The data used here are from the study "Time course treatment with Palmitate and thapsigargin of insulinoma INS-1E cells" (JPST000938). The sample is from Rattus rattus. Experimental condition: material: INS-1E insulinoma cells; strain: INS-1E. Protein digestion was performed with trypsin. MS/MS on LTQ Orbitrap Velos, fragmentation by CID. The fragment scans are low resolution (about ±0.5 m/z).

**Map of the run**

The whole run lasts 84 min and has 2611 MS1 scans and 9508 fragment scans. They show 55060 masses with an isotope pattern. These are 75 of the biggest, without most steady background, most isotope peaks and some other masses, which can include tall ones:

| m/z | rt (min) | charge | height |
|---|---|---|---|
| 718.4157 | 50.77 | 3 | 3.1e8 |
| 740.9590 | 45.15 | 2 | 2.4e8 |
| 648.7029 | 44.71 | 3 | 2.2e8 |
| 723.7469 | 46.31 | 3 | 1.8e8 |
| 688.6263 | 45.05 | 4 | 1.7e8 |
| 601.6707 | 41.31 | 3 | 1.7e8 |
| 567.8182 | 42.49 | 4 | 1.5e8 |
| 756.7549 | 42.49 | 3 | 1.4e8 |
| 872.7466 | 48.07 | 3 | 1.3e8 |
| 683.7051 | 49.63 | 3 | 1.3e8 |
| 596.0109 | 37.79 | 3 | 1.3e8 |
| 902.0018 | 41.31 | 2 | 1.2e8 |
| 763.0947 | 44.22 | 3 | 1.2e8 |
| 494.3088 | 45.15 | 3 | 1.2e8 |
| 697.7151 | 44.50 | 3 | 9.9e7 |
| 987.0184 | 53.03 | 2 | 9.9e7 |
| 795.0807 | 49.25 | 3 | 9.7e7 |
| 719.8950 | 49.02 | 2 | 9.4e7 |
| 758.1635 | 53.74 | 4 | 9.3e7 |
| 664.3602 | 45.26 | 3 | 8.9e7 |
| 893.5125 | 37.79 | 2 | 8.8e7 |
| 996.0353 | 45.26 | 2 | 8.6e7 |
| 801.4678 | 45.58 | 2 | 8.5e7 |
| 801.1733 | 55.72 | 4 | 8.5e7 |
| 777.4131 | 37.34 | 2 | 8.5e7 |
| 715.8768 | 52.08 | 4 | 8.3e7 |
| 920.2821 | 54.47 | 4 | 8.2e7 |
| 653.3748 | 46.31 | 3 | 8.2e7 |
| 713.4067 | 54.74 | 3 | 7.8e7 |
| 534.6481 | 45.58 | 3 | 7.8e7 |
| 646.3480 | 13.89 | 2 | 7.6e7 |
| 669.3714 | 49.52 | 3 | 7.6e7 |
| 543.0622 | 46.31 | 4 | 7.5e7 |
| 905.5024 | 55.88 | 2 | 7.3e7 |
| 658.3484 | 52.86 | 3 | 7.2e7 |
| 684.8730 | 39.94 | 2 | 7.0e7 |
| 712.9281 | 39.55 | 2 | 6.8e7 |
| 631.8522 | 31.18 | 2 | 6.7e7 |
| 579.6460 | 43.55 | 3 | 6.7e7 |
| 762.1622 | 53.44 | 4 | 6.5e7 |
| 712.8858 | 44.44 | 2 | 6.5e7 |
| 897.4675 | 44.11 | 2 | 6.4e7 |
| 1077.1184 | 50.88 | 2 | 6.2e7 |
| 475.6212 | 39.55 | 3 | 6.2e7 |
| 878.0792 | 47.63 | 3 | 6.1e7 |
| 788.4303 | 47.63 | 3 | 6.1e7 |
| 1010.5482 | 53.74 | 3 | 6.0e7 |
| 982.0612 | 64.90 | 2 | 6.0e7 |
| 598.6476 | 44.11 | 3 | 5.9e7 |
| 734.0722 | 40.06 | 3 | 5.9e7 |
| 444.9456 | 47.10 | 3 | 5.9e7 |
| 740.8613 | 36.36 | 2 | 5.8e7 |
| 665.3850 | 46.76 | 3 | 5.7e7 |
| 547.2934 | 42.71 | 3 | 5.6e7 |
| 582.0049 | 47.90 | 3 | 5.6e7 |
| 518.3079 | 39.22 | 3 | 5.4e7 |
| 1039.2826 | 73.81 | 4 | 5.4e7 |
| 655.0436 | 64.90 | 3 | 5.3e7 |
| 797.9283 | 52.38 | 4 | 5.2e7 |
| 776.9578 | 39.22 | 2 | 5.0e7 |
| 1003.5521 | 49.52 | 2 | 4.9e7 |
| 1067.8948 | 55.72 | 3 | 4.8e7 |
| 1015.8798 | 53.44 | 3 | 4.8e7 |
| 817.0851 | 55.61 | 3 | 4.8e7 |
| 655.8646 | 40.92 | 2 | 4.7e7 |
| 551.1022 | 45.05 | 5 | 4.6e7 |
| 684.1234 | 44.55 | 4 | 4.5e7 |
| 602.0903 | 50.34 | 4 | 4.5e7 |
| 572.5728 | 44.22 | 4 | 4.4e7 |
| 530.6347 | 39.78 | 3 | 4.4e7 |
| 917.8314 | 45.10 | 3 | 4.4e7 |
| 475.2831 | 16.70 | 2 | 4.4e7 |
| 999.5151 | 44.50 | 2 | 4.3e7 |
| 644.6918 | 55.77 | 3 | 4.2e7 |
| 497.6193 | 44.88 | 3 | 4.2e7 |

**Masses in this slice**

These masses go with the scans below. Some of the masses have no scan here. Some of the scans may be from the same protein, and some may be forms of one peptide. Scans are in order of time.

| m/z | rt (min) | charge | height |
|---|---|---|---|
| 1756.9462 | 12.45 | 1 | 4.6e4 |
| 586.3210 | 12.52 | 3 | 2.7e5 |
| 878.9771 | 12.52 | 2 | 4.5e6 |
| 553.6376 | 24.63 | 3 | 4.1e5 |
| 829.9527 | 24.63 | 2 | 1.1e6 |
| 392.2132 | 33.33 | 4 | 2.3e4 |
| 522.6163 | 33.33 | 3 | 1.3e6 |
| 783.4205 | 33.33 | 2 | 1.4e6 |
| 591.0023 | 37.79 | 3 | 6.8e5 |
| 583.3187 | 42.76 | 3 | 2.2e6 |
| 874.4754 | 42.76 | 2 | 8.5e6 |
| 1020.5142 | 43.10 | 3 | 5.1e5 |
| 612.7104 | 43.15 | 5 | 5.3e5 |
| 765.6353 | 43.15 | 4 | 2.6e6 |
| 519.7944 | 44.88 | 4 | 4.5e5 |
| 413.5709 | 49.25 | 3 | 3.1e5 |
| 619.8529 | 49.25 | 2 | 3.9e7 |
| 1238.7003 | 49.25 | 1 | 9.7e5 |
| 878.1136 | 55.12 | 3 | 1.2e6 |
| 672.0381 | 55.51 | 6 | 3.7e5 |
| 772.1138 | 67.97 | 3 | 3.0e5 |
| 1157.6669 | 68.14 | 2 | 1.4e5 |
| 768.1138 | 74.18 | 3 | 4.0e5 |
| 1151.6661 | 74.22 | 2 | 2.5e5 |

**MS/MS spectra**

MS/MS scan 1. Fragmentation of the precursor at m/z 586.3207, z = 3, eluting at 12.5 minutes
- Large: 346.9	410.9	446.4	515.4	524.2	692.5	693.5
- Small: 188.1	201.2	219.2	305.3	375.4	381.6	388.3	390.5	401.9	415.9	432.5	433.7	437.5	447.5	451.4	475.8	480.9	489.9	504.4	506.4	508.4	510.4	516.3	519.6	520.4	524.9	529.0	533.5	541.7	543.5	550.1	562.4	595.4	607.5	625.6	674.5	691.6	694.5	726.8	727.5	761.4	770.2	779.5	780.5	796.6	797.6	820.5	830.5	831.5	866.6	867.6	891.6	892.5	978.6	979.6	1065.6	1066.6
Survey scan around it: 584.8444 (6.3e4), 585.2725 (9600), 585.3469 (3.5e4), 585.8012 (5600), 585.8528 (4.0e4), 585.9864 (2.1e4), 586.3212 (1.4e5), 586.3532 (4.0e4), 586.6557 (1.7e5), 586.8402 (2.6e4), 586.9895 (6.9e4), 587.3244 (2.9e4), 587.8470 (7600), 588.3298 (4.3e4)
Matched peaks: y1 +K(+304.21) 451.4 | y2 +G 508.4 | y3 +S 595.4 | y4 +P 692.5 | y4++ 346.9 | y5 +S 779.5 | y5++ 390.5 | y6 +S 866.6 | b3 +(+42.01)-SEE 388.3 | b4 +K(+304.21) 820.5 | b4++ 410.9 | b5 +A 891.6 | b5++ 446.4 | b6 +S 978.6 | b6++ 489.9 | b7 +S 1065.6 | b7++ 533.5 | y4-H2O 674.5 | b6-H2O++ 480.9 | b7-H2O++ 524.2 | y4 isotope 693.5 | y5 isotope 780.5 | y6 isotope 867.6 | b5 isotope 892.5 | b6 isotope 979.6 | b7 isotope 1066.6
ID: (+42.01)-SEEK(+304.21)ASSPSGK(+304.21)
Chance of being right: 99%
From: Threonine--tRNA ligase 1, cytoplasmic (Tars1, Q5XHY5, Rattus norvegicus)

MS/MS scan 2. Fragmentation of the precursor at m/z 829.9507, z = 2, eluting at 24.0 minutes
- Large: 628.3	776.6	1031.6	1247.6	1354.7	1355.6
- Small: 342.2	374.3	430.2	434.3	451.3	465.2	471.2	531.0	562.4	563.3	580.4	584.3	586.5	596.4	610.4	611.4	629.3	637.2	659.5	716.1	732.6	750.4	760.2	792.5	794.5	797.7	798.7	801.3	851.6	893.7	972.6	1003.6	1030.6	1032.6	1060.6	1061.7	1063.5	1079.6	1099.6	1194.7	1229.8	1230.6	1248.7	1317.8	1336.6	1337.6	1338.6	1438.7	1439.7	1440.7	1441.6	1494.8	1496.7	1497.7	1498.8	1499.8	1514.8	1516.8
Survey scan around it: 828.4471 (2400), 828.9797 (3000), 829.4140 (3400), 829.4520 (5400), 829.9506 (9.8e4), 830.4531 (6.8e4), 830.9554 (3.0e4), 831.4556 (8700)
Matched peaks: y4 430.2 | y6 +PT 628.3 | y7 +K(+304.21) 1060.6 | y7++ 531.0 | y9 +EQ 1317.8 | y9++ 659.5 | y10++ +I 716.1 | b3 +(+42.01)-GEI 342.2 | b4 +E 471.2 | b6 +QK(+304.21) 1031.6 | b8 +PT 1229.8 | y6-H2O 610.4 | a6 1003.6 | y6 isotope 629.3 | b6 isotope 1032.6 | y7 isotope 1061.7 | b8 isotope 1230.6
ID: (+42.01)-GEIEQK(+304.21)PTPASR
Chance of being right: 99%
From: FERM, ARHGEF and pleckstrin domain-containing protein 1 (Farp1, F1LYQ8, Rattus norvegicus)

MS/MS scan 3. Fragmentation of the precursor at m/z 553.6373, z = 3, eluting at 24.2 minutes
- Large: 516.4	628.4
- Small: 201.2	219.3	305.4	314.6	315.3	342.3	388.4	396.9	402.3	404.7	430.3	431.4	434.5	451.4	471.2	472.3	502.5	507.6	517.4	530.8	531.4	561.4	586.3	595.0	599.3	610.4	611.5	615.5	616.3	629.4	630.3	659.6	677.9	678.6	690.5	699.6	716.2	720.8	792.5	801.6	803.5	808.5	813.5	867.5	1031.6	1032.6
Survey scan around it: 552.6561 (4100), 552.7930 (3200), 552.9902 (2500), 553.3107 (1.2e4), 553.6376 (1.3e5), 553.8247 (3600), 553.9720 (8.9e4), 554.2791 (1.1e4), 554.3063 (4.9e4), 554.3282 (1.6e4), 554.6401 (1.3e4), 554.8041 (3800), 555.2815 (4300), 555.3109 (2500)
The same neutral mass as scan 2, in a different charge state and at about the same time. Shared peaks include scan 2's b3, b4, b6, y4, y6, y7++ and y9++.
Matched peaks: y4 430.3 | y6 +PT 628.4 | y6++ 314.6 | y7++ +K(+304.21) 530.8 | y8++ +Q 595.0 | y8+++ 396.9 | y9++ +E 659.6 | b3 +(+42.01)-GEI 342.3 | b4 +E 471.2 | b6 +QK(+304.21) 1031.6 | b6++ 516.4 | b8++ +PT 615.5 | y6-H2O 610.4 | b6-H2O++ 507.6 | b10-H2O++ 690.5 | y4 isotope 431.4 | b4 isotope 472.3 | y6-H2O isotope 611.5 | y6 isotope 629.4 | b6 isotope 1032.6
ID: (+42.01)-GEIEQK(+304.21)PTPASR
Chance of being right: 99%
From: FERM, ARHGEF and pleckstrin domain-containing protein 1 (Farp1, F1LYQ8, Rattus norvegicus)

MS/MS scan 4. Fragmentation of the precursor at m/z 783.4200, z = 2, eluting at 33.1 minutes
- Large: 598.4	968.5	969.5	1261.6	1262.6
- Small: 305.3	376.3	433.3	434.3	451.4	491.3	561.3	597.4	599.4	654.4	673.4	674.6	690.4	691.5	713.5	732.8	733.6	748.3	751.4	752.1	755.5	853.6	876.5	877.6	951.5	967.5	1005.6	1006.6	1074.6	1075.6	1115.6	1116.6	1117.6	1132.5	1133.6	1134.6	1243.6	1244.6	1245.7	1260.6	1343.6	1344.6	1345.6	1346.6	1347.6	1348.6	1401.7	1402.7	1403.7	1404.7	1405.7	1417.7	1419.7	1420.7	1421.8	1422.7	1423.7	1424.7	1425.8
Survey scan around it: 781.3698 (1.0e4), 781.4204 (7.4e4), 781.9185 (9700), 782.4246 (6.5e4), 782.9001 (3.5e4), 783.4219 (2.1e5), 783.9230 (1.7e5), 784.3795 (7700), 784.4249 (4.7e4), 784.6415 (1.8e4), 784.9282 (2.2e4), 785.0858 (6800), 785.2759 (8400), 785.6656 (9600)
Matched peaks: y1 +K(+304.21) 451.4 | y2 +F 598.4 | y3 +D 713.5 | y4 +Y 876.5 | y5 +E 1005.6 | y6 +Q 1133.6 | b1 +(+304.21)-Q 433.3 | b2 +Q 561.3 | b3 +E 690.4 | b4 +Y 853.6 | b5 +D 968.5 | b6 +F 1115.6 | b3-NH3 673.4 | b5-NH3 951.5 | y2 isotope 599.4 | b3 isotope 691.5 | y4 isotope 877.6 | b5 isotope 969.5 | y5 isotope 1006.6 | y6 isotope 1134.6
ID: (+304.21)-QQEYDFK(+304.21)
Chance of being right: 99%
From: Lamin B2 (Lmnb2, D3ZLC1, Rattus norvegicus)

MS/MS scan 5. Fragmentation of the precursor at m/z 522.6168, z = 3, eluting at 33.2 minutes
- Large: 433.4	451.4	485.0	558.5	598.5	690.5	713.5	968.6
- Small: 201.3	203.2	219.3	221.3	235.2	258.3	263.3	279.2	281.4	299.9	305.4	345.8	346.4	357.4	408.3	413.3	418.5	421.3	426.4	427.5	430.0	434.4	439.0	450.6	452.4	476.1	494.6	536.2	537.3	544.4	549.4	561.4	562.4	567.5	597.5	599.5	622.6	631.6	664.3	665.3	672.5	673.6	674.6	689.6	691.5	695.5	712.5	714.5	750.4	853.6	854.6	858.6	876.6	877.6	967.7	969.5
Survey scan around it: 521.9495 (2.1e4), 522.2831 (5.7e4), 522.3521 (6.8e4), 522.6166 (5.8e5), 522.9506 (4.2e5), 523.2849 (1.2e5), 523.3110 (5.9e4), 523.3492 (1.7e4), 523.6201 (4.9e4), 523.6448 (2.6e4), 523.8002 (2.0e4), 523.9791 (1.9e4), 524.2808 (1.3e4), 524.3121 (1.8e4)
The same neutral mass as scan 4, at another charge and at about the same time. Shared peaks include that scan's b2, b3, b4, b5, y1, y2, y3 and y4.
Matched peaks: y1 +K(+304.21) 451.4 | y2 +F 598.5 | y2++ 299.9 | y3 +D 713.5 | y4 +Y 876.6 | y4++ 439.0 | y6++ +QE 567.5 | b2 +(+304.21)-QQ 561.4 | b3 +E 690.5 | b3++ 345.8 | b4 +Y 853.6 | b4++ 427.5 | b5 +D 968.6 | b5++ 485.0 | y3-H2O 695.5 | y4-H2O 858.6 | b2-NH3 544.4 | b3-H2O 672.5 | b1 or y1-H2O 433.4 | b6++ or y6-H2O++ 558.5 | y1 isotope 452.4 | b2 isotope 562.4 | y2 isotope 599.5 | b3 isotope 691.5 | y3 isotope 714.5 | b4 isotope 854.6 | y4 isotope 877.6 | b5 isotope 969.5
ID: (+304.21)-QQEYDFK(+304.21)
Chance of being right: 99%
From: Lamin B2 (Lmnb2, D3ZLC1, Rattus norvegicus)

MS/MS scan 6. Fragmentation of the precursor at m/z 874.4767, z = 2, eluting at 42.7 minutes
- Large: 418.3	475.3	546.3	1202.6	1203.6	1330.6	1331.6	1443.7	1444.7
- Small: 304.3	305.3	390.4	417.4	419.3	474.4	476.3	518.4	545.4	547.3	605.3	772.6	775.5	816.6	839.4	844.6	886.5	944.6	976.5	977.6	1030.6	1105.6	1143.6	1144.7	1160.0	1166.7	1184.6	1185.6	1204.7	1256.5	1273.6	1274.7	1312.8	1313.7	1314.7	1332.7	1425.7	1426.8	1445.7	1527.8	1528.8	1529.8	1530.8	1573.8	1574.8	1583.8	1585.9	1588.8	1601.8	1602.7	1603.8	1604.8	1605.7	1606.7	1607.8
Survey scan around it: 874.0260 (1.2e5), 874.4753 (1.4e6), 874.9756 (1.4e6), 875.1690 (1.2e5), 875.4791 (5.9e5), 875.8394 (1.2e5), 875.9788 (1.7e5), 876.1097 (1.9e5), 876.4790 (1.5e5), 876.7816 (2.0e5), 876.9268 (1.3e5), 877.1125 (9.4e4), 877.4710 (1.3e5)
Matched peaks: y3 +LER 417.4 | y5 +ST 605.3 | y7 +GI 775.5 | y9 +NS 976.5 | y10 +E 1105.6 | y11 +P 1202.6 | y12 +A 1273.6 | y13 +G 1330.6 | b1 +(+304.21)-L 418.3 | b2 +G 475.3 | b3 +A 546.3 | b5 +PE 772.6 | b6 +N 886.5 | b8 +SG 1030.6 | b9 +I 1143.6 | b13 1573.8 | y11-H2O 1184.6 | y11-NH3 1185.6 | y12-NH3 1256.5 | b12-H2O 1426.8 | a1 390.4 | a3 or y4 518.4 | b1 isotope 419.3 | b2 isotope 476.3 | b3 isotope 547.3 | y9 isotope 977.6 | b9 isotope 1144.7 | y11 isotope 1203.6 | y12 isotope 1274.7 | y13 isotope 1331.6 | b13 isotope 1574.8
ID: (+304.21)-LGAPENSGISTLER
Chance of being right: 99%
From: FERM, ARHGEF and pleckstrin domain-containing protein 1 (Farp1, F1LYQ8, Rattus norvegicus)

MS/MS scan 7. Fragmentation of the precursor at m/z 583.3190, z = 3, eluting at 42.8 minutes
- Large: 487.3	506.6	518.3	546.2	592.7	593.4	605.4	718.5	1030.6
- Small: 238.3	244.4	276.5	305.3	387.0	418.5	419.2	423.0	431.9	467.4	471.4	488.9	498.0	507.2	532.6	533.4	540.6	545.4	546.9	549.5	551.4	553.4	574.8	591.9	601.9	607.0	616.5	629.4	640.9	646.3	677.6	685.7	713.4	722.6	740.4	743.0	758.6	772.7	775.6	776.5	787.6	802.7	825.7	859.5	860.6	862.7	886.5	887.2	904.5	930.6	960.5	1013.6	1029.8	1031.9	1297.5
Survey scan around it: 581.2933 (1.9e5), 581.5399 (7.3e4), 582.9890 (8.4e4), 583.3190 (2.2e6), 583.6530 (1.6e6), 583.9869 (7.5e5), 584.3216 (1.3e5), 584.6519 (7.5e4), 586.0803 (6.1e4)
The same neutral mass as scan 6, at another charge and at about the same time. Shared peaks include that scan's b3, b6, b8, y5 and y7.
Matched peaks: y4 518.3 | y5 +S 605.4 | y6 +I 718.5 | y7 +G 775.6 | y8 +S 862.7 | y8++ 431.9 | y9++ +N 488.9 | y10++ +E 553.4 | y11++ +P 601.9 | b3 +(+304.21)-LGA 546.2 | b6 +PEN 886.5 | b7++ +S 487.3 | b8 +G 1030.6 | b13++ 787.6 | y8-H2O++ 423.0 | b8-NH3 1013.6 | b8-H2O++ 506.6 | b10-H2O++ 607.0
ID: (+304.21)-LGAPENSGISTLER
Chance of being right: 99%
From: FERM, ARHGEF and pleckstrin domain-containing protein 1 (Farp1, F1LYQ8, Rattus norvegicus)

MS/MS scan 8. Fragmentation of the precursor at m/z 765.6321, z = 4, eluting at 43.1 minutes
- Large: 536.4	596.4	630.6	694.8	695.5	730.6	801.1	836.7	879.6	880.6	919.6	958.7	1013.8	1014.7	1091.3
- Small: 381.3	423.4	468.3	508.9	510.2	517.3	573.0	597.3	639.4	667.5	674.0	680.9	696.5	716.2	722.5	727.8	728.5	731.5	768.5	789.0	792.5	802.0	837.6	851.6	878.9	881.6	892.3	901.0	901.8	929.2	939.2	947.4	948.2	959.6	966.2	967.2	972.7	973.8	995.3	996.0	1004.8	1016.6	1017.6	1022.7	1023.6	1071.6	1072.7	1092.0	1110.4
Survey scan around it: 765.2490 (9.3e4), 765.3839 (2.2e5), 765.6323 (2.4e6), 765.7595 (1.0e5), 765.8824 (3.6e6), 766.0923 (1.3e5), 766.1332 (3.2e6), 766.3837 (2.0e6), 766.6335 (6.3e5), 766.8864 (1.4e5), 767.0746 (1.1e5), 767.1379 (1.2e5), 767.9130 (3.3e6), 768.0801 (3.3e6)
Matched peaks: y3 +FTR 423.4 | y5 +SE 639.4 | y6 +K(+304.21) 1071.6 | y6++ 536.4 | y8++ +C(+57.02)D 674.0 | y9++ +I 730.6 | y11++ +PD 836.7 | y12++ +E 901.0 | y13++ +D 958.7 | y14++ +Q 1022.7 | y15++ +H 1091.3 | b1 +(+304.21)-Y 468.3 | b2 +Q 596.4 | b3 +V 695.5 | b5 +AI 879.6 | b6 +H 1016.6 | b6++ 508.9 | b7++ +Q 573.0 | b8++ +D 630.6 | b11++ +EPD 801.1 | b14++ +IC(+57.02)D 995.3 | a3 667.5 | a5 851.6 | b2 isotope 597.3 | b3 isotope 696.5 | b5 isotope 880.6 | b6 isotope 1017.6 | y6 isotope 1072.7
ID: (+304.21)-YQVAIHQDEPDIC(+57.02)DK(+304.21)SEFTR
Chance of being right: 90%
From: Arginyl-tRNA--protein transferase 1 (Ate1, A0A8I6AL43, Rattus norvegicus)

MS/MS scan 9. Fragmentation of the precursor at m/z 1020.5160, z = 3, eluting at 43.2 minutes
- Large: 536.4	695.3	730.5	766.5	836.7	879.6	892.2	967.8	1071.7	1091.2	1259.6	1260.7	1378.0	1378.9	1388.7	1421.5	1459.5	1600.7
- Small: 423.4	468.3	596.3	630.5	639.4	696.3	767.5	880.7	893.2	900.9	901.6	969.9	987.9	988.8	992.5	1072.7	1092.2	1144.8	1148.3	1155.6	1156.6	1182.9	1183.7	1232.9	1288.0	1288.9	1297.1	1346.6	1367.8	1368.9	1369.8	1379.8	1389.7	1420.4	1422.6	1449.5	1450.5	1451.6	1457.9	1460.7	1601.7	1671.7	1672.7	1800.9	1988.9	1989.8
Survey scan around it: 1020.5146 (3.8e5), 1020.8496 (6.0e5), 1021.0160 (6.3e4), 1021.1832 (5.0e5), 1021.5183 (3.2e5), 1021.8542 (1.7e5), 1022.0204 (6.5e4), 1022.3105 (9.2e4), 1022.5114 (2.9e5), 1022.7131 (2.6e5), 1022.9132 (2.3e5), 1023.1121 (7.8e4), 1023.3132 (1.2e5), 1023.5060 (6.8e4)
The same neutral mass as scan 8, in a different charge state and at about the same time. The peaks in common include scan 8's y3, y5, y6, y6++, y9++, y11++, y12++ and y15++.
Matched peaks: y3 +FTR 423.4 | y5 +SE 639.4 | y6 +K(+304.21) 1071.7 | y6++ 536.4 | y8 +C(+57.02)D 1346.6 | y9 +I 1459.5 | y9++ 730.5 | y11 +PD 1671.7 | y11++ 836.7 | y12 +E 1800.9 | y12++ 900.9 | y15++ +HQD 1091.2 | y17++ +AI 1182.9 | y18++ +V 1232.9 | b1 +(+304.21)-Y 468.3 | b2 +Q 596.3 | b3 +V 695.3 | b4 +A 766.5 | b5 +I 879.6 | b7 +HQ 1144.8 | b8 +D 1259.6 | b8++ 630.5 | b9 +E 1388.7 | b11 +PD 1600.7 | b14 +IC(+57.02)D 1988.9 | b3 isotope 696.3 | b4 isotope 767.5 | b5 isotope 880.7 | y6 isotope 1072.7 | b8 isotope 1260.7 | b9 isotope 1389.7 | y9 isotope 1460.7 | b11 isotope 1601.7 | y11 isotope 1672.7
ID: (+304.21)-YQVAIHQDEPDIC(+57.02)DK(+304.21)SEFTR
Chance of being right: 99%
From: Arginyl-tRNA--protein transferase 1 (Ate1, A0A8I6AL43, Rattus norvegicus)

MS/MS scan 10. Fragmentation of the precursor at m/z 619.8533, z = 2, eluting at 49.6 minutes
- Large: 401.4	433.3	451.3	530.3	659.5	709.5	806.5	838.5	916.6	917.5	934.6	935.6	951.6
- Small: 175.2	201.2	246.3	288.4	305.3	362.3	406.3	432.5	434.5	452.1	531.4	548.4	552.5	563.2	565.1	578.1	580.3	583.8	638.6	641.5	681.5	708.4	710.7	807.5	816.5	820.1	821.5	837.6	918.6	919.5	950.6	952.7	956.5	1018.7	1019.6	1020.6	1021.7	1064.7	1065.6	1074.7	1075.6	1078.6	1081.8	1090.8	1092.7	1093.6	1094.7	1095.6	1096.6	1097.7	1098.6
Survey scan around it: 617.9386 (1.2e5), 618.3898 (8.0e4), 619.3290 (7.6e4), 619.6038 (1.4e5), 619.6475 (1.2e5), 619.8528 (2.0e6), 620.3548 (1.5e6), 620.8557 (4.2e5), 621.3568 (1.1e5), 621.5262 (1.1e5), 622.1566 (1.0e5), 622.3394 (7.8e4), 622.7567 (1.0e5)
Matched peaks: y1 +R 175.2 | y2 +L 288.4 | y3 +L 401.4 | y4 +E 530.3 | y5 +E 659.5 | y6 +F 806.5 | b1 +(+304.21)-Q 433.3 | b2 +F 580.3 | b3 +E 709.5 | b4 +E 838.5 | b5 +L 951.6 | b6 +L 1064.7 | y5-H2O 641.5 | b4-NH3 821.5 | b5-NH3 934.6 | a2 552.5 | a3 681.5 | b1 isotope 434.5 | y4 isotope 531.4 | b3 isotope 710.7 | y6 isotope 807.5 | b5-NH3 isotope 935.6 | b5 isotope 952.7 | b6 isotope 1065.6
ID: (+304.21)-QFEELLR
Chance of being right: 99%
From: Glutaredoxin-3 (Glrx3, Q9JLZ1, Rattus norvegicus)

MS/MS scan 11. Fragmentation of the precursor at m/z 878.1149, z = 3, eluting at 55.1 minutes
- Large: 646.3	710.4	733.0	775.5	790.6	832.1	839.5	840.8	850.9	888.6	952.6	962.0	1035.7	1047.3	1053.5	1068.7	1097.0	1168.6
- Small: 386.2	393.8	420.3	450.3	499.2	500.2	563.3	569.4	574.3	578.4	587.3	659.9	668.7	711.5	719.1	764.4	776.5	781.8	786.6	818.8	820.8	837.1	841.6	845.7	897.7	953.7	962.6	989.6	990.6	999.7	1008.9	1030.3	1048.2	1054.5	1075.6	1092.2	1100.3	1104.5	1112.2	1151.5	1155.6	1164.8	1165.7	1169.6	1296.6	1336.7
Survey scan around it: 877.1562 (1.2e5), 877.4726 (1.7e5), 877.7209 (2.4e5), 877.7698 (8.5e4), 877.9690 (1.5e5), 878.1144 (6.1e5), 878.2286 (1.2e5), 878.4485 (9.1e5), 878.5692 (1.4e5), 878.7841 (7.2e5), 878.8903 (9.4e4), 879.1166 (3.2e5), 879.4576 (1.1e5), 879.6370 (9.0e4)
Matched peaks: y4 450.3 | y5 +L 563.3 | y6 +F 710.4 | y7 +E 839.5 | y7++ 420.3 | y8 +L 952.6 | y9 +T 1053.5 | y10 +D 1168.6 | y11 +Q 1296.6 | y18++ 1030.3 | b4 786.6 | b4++ 393.8 | b6 +VN 999.7 | b8++ +SS 587.3 | b9 +Y 1336.7 | b10++ +Q 733.0 | b11++ +D 790.6 | b12++ +T 840.8 | b13++ +L 897.7 | b14++ +E 962.0 | b16++ +FL 1092.2 | b7-H2O 1068.7 | b12-H2O++ 832.1 | b13-H2O++ 888.6 | b15++ or y9-H2O 1035.7 | y6 isotope 711.5 | y9 isotope 1054.5 | y10 isotope 1169.6
ID: (+304.21)-LRPDVNSSYQDTLEFLM(+15.99)AGR
Chance of being right: 99%
From: FERM, ARHGEF and pleckstrin domain-containing protein 1 (Farp1, F1LYQ8, Rattus norvegicus)

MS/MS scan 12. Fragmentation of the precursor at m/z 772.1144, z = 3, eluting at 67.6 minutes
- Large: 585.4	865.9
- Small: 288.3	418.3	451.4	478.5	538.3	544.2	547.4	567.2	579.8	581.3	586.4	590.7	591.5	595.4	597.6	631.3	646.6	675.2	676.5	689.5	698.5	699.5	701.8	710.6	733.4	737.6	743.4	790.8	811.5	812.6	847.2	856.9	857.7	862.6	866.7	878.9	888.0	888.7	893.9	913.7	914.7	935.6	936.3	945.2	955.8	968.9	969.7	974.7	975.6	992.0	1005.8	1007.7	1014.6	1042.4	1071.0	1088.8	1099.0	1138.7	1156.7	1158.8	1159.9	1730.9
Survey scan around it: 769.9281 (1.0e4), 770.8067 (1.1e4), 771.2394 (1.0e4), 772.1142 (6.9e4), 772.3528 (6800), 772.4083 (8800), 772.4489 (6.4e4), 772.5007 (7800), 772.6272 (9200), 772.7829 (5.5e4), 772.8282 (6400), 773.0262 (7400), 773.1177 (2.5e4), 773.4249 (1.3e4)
Matched peaks: y2 +LR 288.3 | y5 +PTV 585.4 | y6 +I 698.5 | y7 +N 812.6 | y8 +T 913.7 | y10 +NE 1156.7 | b1 +(+304.21)-L 418.3 | b2 +E 547.4 | b3 +V 646.6 | b6 +LTN 974.7 | b8 +LA 1158.8 | b10++ +NE 701.8 | b13++ +TNI 865.9 | b17++ 1071.0 | y10-H2O 1138.7 | b13-H2O++ 856.9 | b15-H2O++ 955.8 | y5 isotope 586.4 | y6 isotope 699.5 | b6 isotope 975.6
ID: (+304.21)-LEVLTNLANETNIPTVLR
Chance of being right: 99%
From: AP-3 complex subunit beta (Ap3b2, A0ABK0LE23, Rattus norvegicus)

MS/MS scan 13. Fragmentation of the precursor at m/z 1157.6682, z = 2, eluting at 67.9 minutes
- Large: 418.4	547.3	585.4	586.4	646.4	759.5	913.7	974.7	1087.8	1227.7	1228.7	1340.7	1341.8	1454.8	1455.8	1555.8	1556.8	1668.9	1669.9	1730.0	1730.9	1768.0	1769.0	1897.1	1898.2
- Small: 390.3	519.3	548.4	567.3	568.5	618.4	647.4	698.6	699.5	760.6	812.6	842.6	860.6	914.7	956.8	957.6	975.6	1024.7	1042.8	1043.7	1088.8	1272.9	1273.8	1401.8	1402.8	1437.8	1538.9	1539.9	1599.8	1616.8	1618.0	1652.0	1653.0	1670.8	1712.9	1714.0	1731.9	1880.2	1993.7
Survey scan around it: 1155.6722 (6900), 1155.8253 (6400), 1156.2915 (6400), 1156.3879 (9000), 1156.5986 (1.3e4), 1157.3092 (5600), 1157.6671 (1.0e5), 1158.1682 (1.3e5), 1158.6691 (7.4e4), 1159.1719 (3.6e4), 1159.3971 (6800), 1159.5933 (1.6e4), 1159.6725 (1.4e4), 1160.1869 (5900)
The same neutral mass as scan 12, in a different charge state and at about the same time. Shared peaks include scan 12's b1, b2, b3, b6, y5, y6, y7 and y8.
Matched peaks: y5 585.4 | y6 +I 698.6 | y7 +N 812.6 | y8 +T 913.7 | y9 +E 1042.8 | y11 +AN 1227.7 | y12 +L 1340.7 | y13 +N 1454.8 | y14 +T 1555.8 | y15 +L 1668.9 | y16 +V 1768.0 | y17 +E 1897.1 | b1 +(+304.21)-L 418.4 | b2 +E 547.3 | b3 +V 646.4 | b4 +L 759.5 | b5 +T 860.6 | b6 +N 974.7 | b7 +L 1087.8 | b9 +AN 1272.9 | b10 +E 1401.8 | b12 +TN 1616.8 | b13 +I 1730.0 | y5-H2O 567.3 | y13-NH3 1437.8 | y14-NH3 1538.9 | y15-NH3 1652.0 | y17-NH3 1880.2 | b5-H2O 842.6 | b12-NH3 1599.8 | b13-NH3 1712.9 | a1 390.3 | a2 519.3 | a3 618.4 | b2 isotope 548.4 | y5 isotope 586.4 | b3 isotope 647.4 | y6 isotope 699.5 | b4 isotope 760.6 | y8 isotope 914.7 | b6 isotope 975.6 | y9 isotope 1043.7 | b7 isotope 1088.8 | y11 isotope 1228.7 | b9 isotope 1273.8 | b10 isotope 1402.8 | y13 isotope 1455.8 | y14-NH3 isotope 1539.9 | y14 isotope 1556.8 | y15-NH3 isotope 1653.0 | b13-NH3 isotope 1714.0 | b13 isotope 1730.9 | y16 isotope 1769.0
ID: (+304.21)-LEVLTNLANETNIPTVLR
Chance of being right: 99%
From: AP-3 complex subunit beta (Ap3b2, A0ABK0LE23, Rattus norvegicus)

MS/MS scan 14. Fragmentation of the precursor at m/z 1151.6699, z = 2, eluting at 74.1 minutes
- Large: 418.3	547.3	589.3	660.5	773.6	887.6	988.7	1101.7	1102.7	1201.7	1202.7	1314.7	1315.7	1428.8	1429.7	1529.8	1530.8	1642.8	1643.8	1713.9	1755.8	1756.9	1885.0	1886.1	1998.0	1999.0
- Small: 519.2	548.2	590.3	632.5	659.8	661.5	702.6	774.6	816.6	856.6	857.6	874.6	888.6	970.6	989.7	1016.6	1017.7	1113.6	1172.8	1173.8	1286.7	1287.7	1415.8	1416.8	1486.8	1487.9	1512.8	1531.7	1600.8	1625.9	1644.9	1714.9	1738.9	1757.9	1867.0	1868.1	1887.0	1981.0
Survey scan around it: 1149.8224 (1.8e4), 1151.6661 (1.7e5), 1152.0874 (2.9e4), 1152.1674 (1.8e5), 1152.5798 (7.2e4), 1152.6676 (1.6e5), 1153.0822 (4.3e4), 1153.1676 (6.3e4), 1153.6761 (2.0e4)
Matched peaks: y5 589.3 | y6 +I 702.6 | y7 +N 816.6 | y8 +A 887.6 | y9 +E 1016.6 | y11 +AN 1201.7 | y12 +L 1314.7 | y13 +N 1428.8 | y14 +T 1529.8 | y15 +L 1642.8 | y16 +I 1755.8 | y17 +E 1885.0 | b1 +(+304.21)-L 418.3 | b2 +E 547.3 | b3 +I 660.5 | b4 +L 773.6 | b5 +T 874.6 | b6 +N 988.7 | b7 +L 1101.7 | b8 +A 1172.8 | b9 +N 1286.7 | b10 +E 1415.8 | b11 +A 1486.8 | b12 +N 1600.8 | b13 +I 1713.9 | y10-NH3 1113.6 | y14-NH3 1512.8 | y15-NH3 1625.9 | y16-NH3 1738.9 | y17-H2O 1867.0 | y17-NH3 1868.1 | b5-H2O 856.6 | b6-H2O 970.6 | a2 519.2 | a3 632.5 | b2 isotope 548.2 | y5 isotope 590.3 | b3 isotope 661.5 | b4 isotope 774.6 | b5-H2O isotope 857.6 | y8 isotope 888.6 | b6 isotope 989.7 | y9 isotope 1017.7 | b7 isotope 1102.7 | b8 isotope 1173.8 | y11 isotope 1202.7 | b9 isotope 1287.7 | y12 isotope 1315.7 | b10 isotope 1416.8 | y13 isotope 1429.7 | b11 isotope 1487.9 | y14 isotope 1530.8 | y15 isotope 1643.8 | b13 isotope 1714.9 | y17 isotope 1886.1
ID: (+304.21)-LEILTNLANEANISTLLR
Chance of being right: 99%
From: a variant or close relative of AP-3 complex subunit beta (Ap3b2, A0ABK0LE23, Rattus norvegicus)

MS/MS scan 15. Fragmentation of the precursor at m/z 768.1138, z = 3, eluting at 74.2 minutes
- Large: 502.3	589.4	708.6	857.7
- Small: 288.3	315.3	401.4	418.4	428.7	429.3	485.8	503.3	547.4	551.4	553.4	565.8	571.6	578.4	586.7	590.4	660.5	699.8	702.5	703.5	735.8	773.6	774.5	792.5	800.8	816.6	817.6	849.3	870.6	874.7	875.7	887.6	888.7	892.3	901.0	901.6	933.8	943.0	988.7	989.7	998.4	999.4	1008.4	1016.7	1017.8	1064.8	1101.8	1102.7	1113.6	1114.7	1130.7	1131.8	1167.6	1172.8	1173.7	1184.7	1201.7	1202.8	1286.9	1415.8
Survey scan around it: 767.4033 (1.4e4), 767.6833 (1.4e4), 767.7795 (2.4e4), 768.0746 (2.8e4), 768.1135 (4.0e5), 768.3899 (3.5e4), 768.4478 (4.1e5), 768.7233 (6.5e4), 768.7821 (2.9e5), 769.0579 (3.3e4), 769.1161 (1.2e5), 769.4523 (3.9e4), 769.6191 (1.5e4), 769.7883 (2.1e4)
Same neutral mass as scan 14, at another charge and at about the same time. Recurring here: scan 14's b9, b10, y5, y6, y7, y8, y9 and y11.
Matched peaks: y2 +LR 288.3 | y3 +L 401.4 | y4 +T 502.3 | y5 +S 589.4 | y6 +I 702.5 | y7 +N 816.6 | y8 +A 887.6 | y9 +E 1016.7 | y10 +N 1130.7 | y11 +A 1201.7 | b1 +(+304.21)-L 418.4 | b2 +E 547.4 | b3 +I 660.5 | b4 +L 773.6 | b5 +T 874.7 | b6 +N 988.7 | b7 +L 1101.8 | b7++ 551.4 | b8 +A 1172.8 | b9 +N 1286.9 | b10 +E 1415.8 | b10++ 708.6 | b13++ +ANI 857.7 | b14++ +S 901.0 | b16++ +TL 1008.4 | b17++ +L 1064.8 | y8-NH3 870.6 | y10-NH3 1113.6 | y11-NH3 1184.7 | b14-H2O++ 892.3 | b16-H2O++ 999.4 | y4 isotope 503.3 | y5 isotope 590.4 | y6 isotope 703.5 | b4 isotope 774.5 | y7 isotope 817.6 | b5 isotope 875.7 | y8 isotope 888.7 | b6 isotope 989.7 | y9 isotope 1017.8 | b7 isotope 1102.7 | y10-NH3 isotope 1114.7 | y10 isotope 1131.8 | b8 isotope 1173.7 | y11 isotope 1202.8
ID: (+304.21)-LEILTNLANEANISTLLR
Chance of being right: 99%
From: a variant or close relative of AP-3 complex subunit beta (Ap3b2, A0ABK0LE23, Rattus norvegicus)

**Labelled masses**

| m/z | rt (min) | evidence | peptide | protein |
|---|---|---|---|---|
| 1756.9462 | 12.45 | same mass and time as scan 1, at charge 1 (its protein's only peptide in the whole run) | (+42.01)-SEEK(+304.21)ASSPSGK(+304.21) | Tars1 (rests on one peptide) |
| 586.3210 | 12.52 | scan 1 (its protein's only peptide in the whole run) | (+42.01)-SEEK(+304.21)ASSPSGK(+304.21) | Tars1 (rests on one peptide) |
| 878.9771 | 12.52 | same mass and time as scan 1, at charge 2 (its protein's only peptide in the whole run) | (+42.01)-SEEK(+304.21)ASSPSGK(+304.21) | Tars1 (rests on one peptide) |
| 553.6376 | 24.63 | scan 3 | (+42.01)-GEIEQK(+304.21)PTPASR | Farp1 |
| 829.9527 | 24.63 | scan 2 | (+42.01)-GEIEQK(+304.21)PTPASR | Farp1 |
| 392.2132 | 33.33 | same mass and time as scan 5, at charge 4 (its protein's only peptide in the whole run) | (+304.21)-QQEYDFK(+304.21) | Lmnb2 (rests on one peptide) |
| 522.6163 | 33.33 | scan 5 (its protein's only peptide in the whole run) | (+304.21)-QQEYDFK(+304.21) | Lmnb2 (rests on one peptide) |
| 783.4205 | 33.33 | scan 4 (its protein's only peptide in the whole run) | (+304.21)-QQEYDFK(+304.21) | Lmnb2 (rests on one peptide) |
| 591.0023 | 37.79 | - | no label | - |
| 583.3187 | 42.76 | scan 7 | (+304.21)-LGAPENSGISTLER | Farp1 |
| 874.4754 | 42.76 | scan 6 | (+304.21)-LGAPENSGISTLER | Farp1 |
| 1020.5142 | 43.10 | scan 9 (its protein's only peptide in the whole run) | (+304.21)-YQVAIHQDEPDIC(+57.02)DK(+304.21)SEFTR | Ate1 (rests on one peptide) |
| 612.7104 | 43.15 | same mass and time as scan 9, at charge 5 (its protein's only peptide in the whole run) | (+304.21)-YQVAIHQDEPDIC(+57.02)DK(+304.21)SEFTR | Ate1 (rests on one peptide) |
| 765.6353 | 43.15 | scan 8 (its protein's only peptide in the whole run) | (+304.21)-YQVAIHQDEPDIC(+57.02)DK(+304.21)SEFTR | Ate1 (rests on one peptide) |
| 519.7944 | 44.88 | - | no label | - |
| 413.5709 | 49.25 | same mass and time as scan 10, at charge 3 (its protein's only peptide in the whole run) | (+304.21)-QFEELLR | Glrx3 (rests on one peptide) |
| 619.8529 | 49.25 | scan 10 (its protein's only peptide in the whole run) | (+304.21)-QFEELLR | Glrx3 (rests on one peptide) |
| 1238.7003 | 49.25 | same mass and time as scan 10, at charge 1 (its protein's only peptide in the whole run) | (+304.21)-QFEELLR | Glrx3 (rests on one peptide) |
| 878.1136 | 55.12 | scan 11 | (+304.21)-LRPDVNSSYQDTLEFLM(+15.99)AGR | Farp1 |
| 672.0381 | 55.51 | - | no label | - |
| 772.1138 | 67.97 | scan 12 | (+304.21)-LEVLTNLANETNIPTVLR | Ap3b2 |
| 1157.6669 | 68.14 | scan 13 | (+304.21)-LEVLTNLANETNIPTVLR | Ap3b2 |
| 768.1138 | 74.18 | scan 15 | (+304.21)-LEILTNLANEANISTLLR | a variant or close relative of Ap3b2 |
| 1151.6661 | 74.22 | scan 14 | (+304.21)-LEILTNLANEANISTLLR | a variant or close relative of Ap3b2 |

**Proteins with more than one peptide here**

- Scans 2, 3, 6, 7 and 11: 3 peptides of FERM, ARHGEF and pleckstrin domain-containing protein 1 (Farp1, F1LYQ8, Rattus norvegicus). These scans cover residues 2-27 and 280-299 of its 1049 residues.
- Scans 12, 13, 14 and 15: 2 peptides of AP-3 complex subunit beta (Ap3b2, A0ABK0LE23, Rattus norvegicus) or of its close relatives.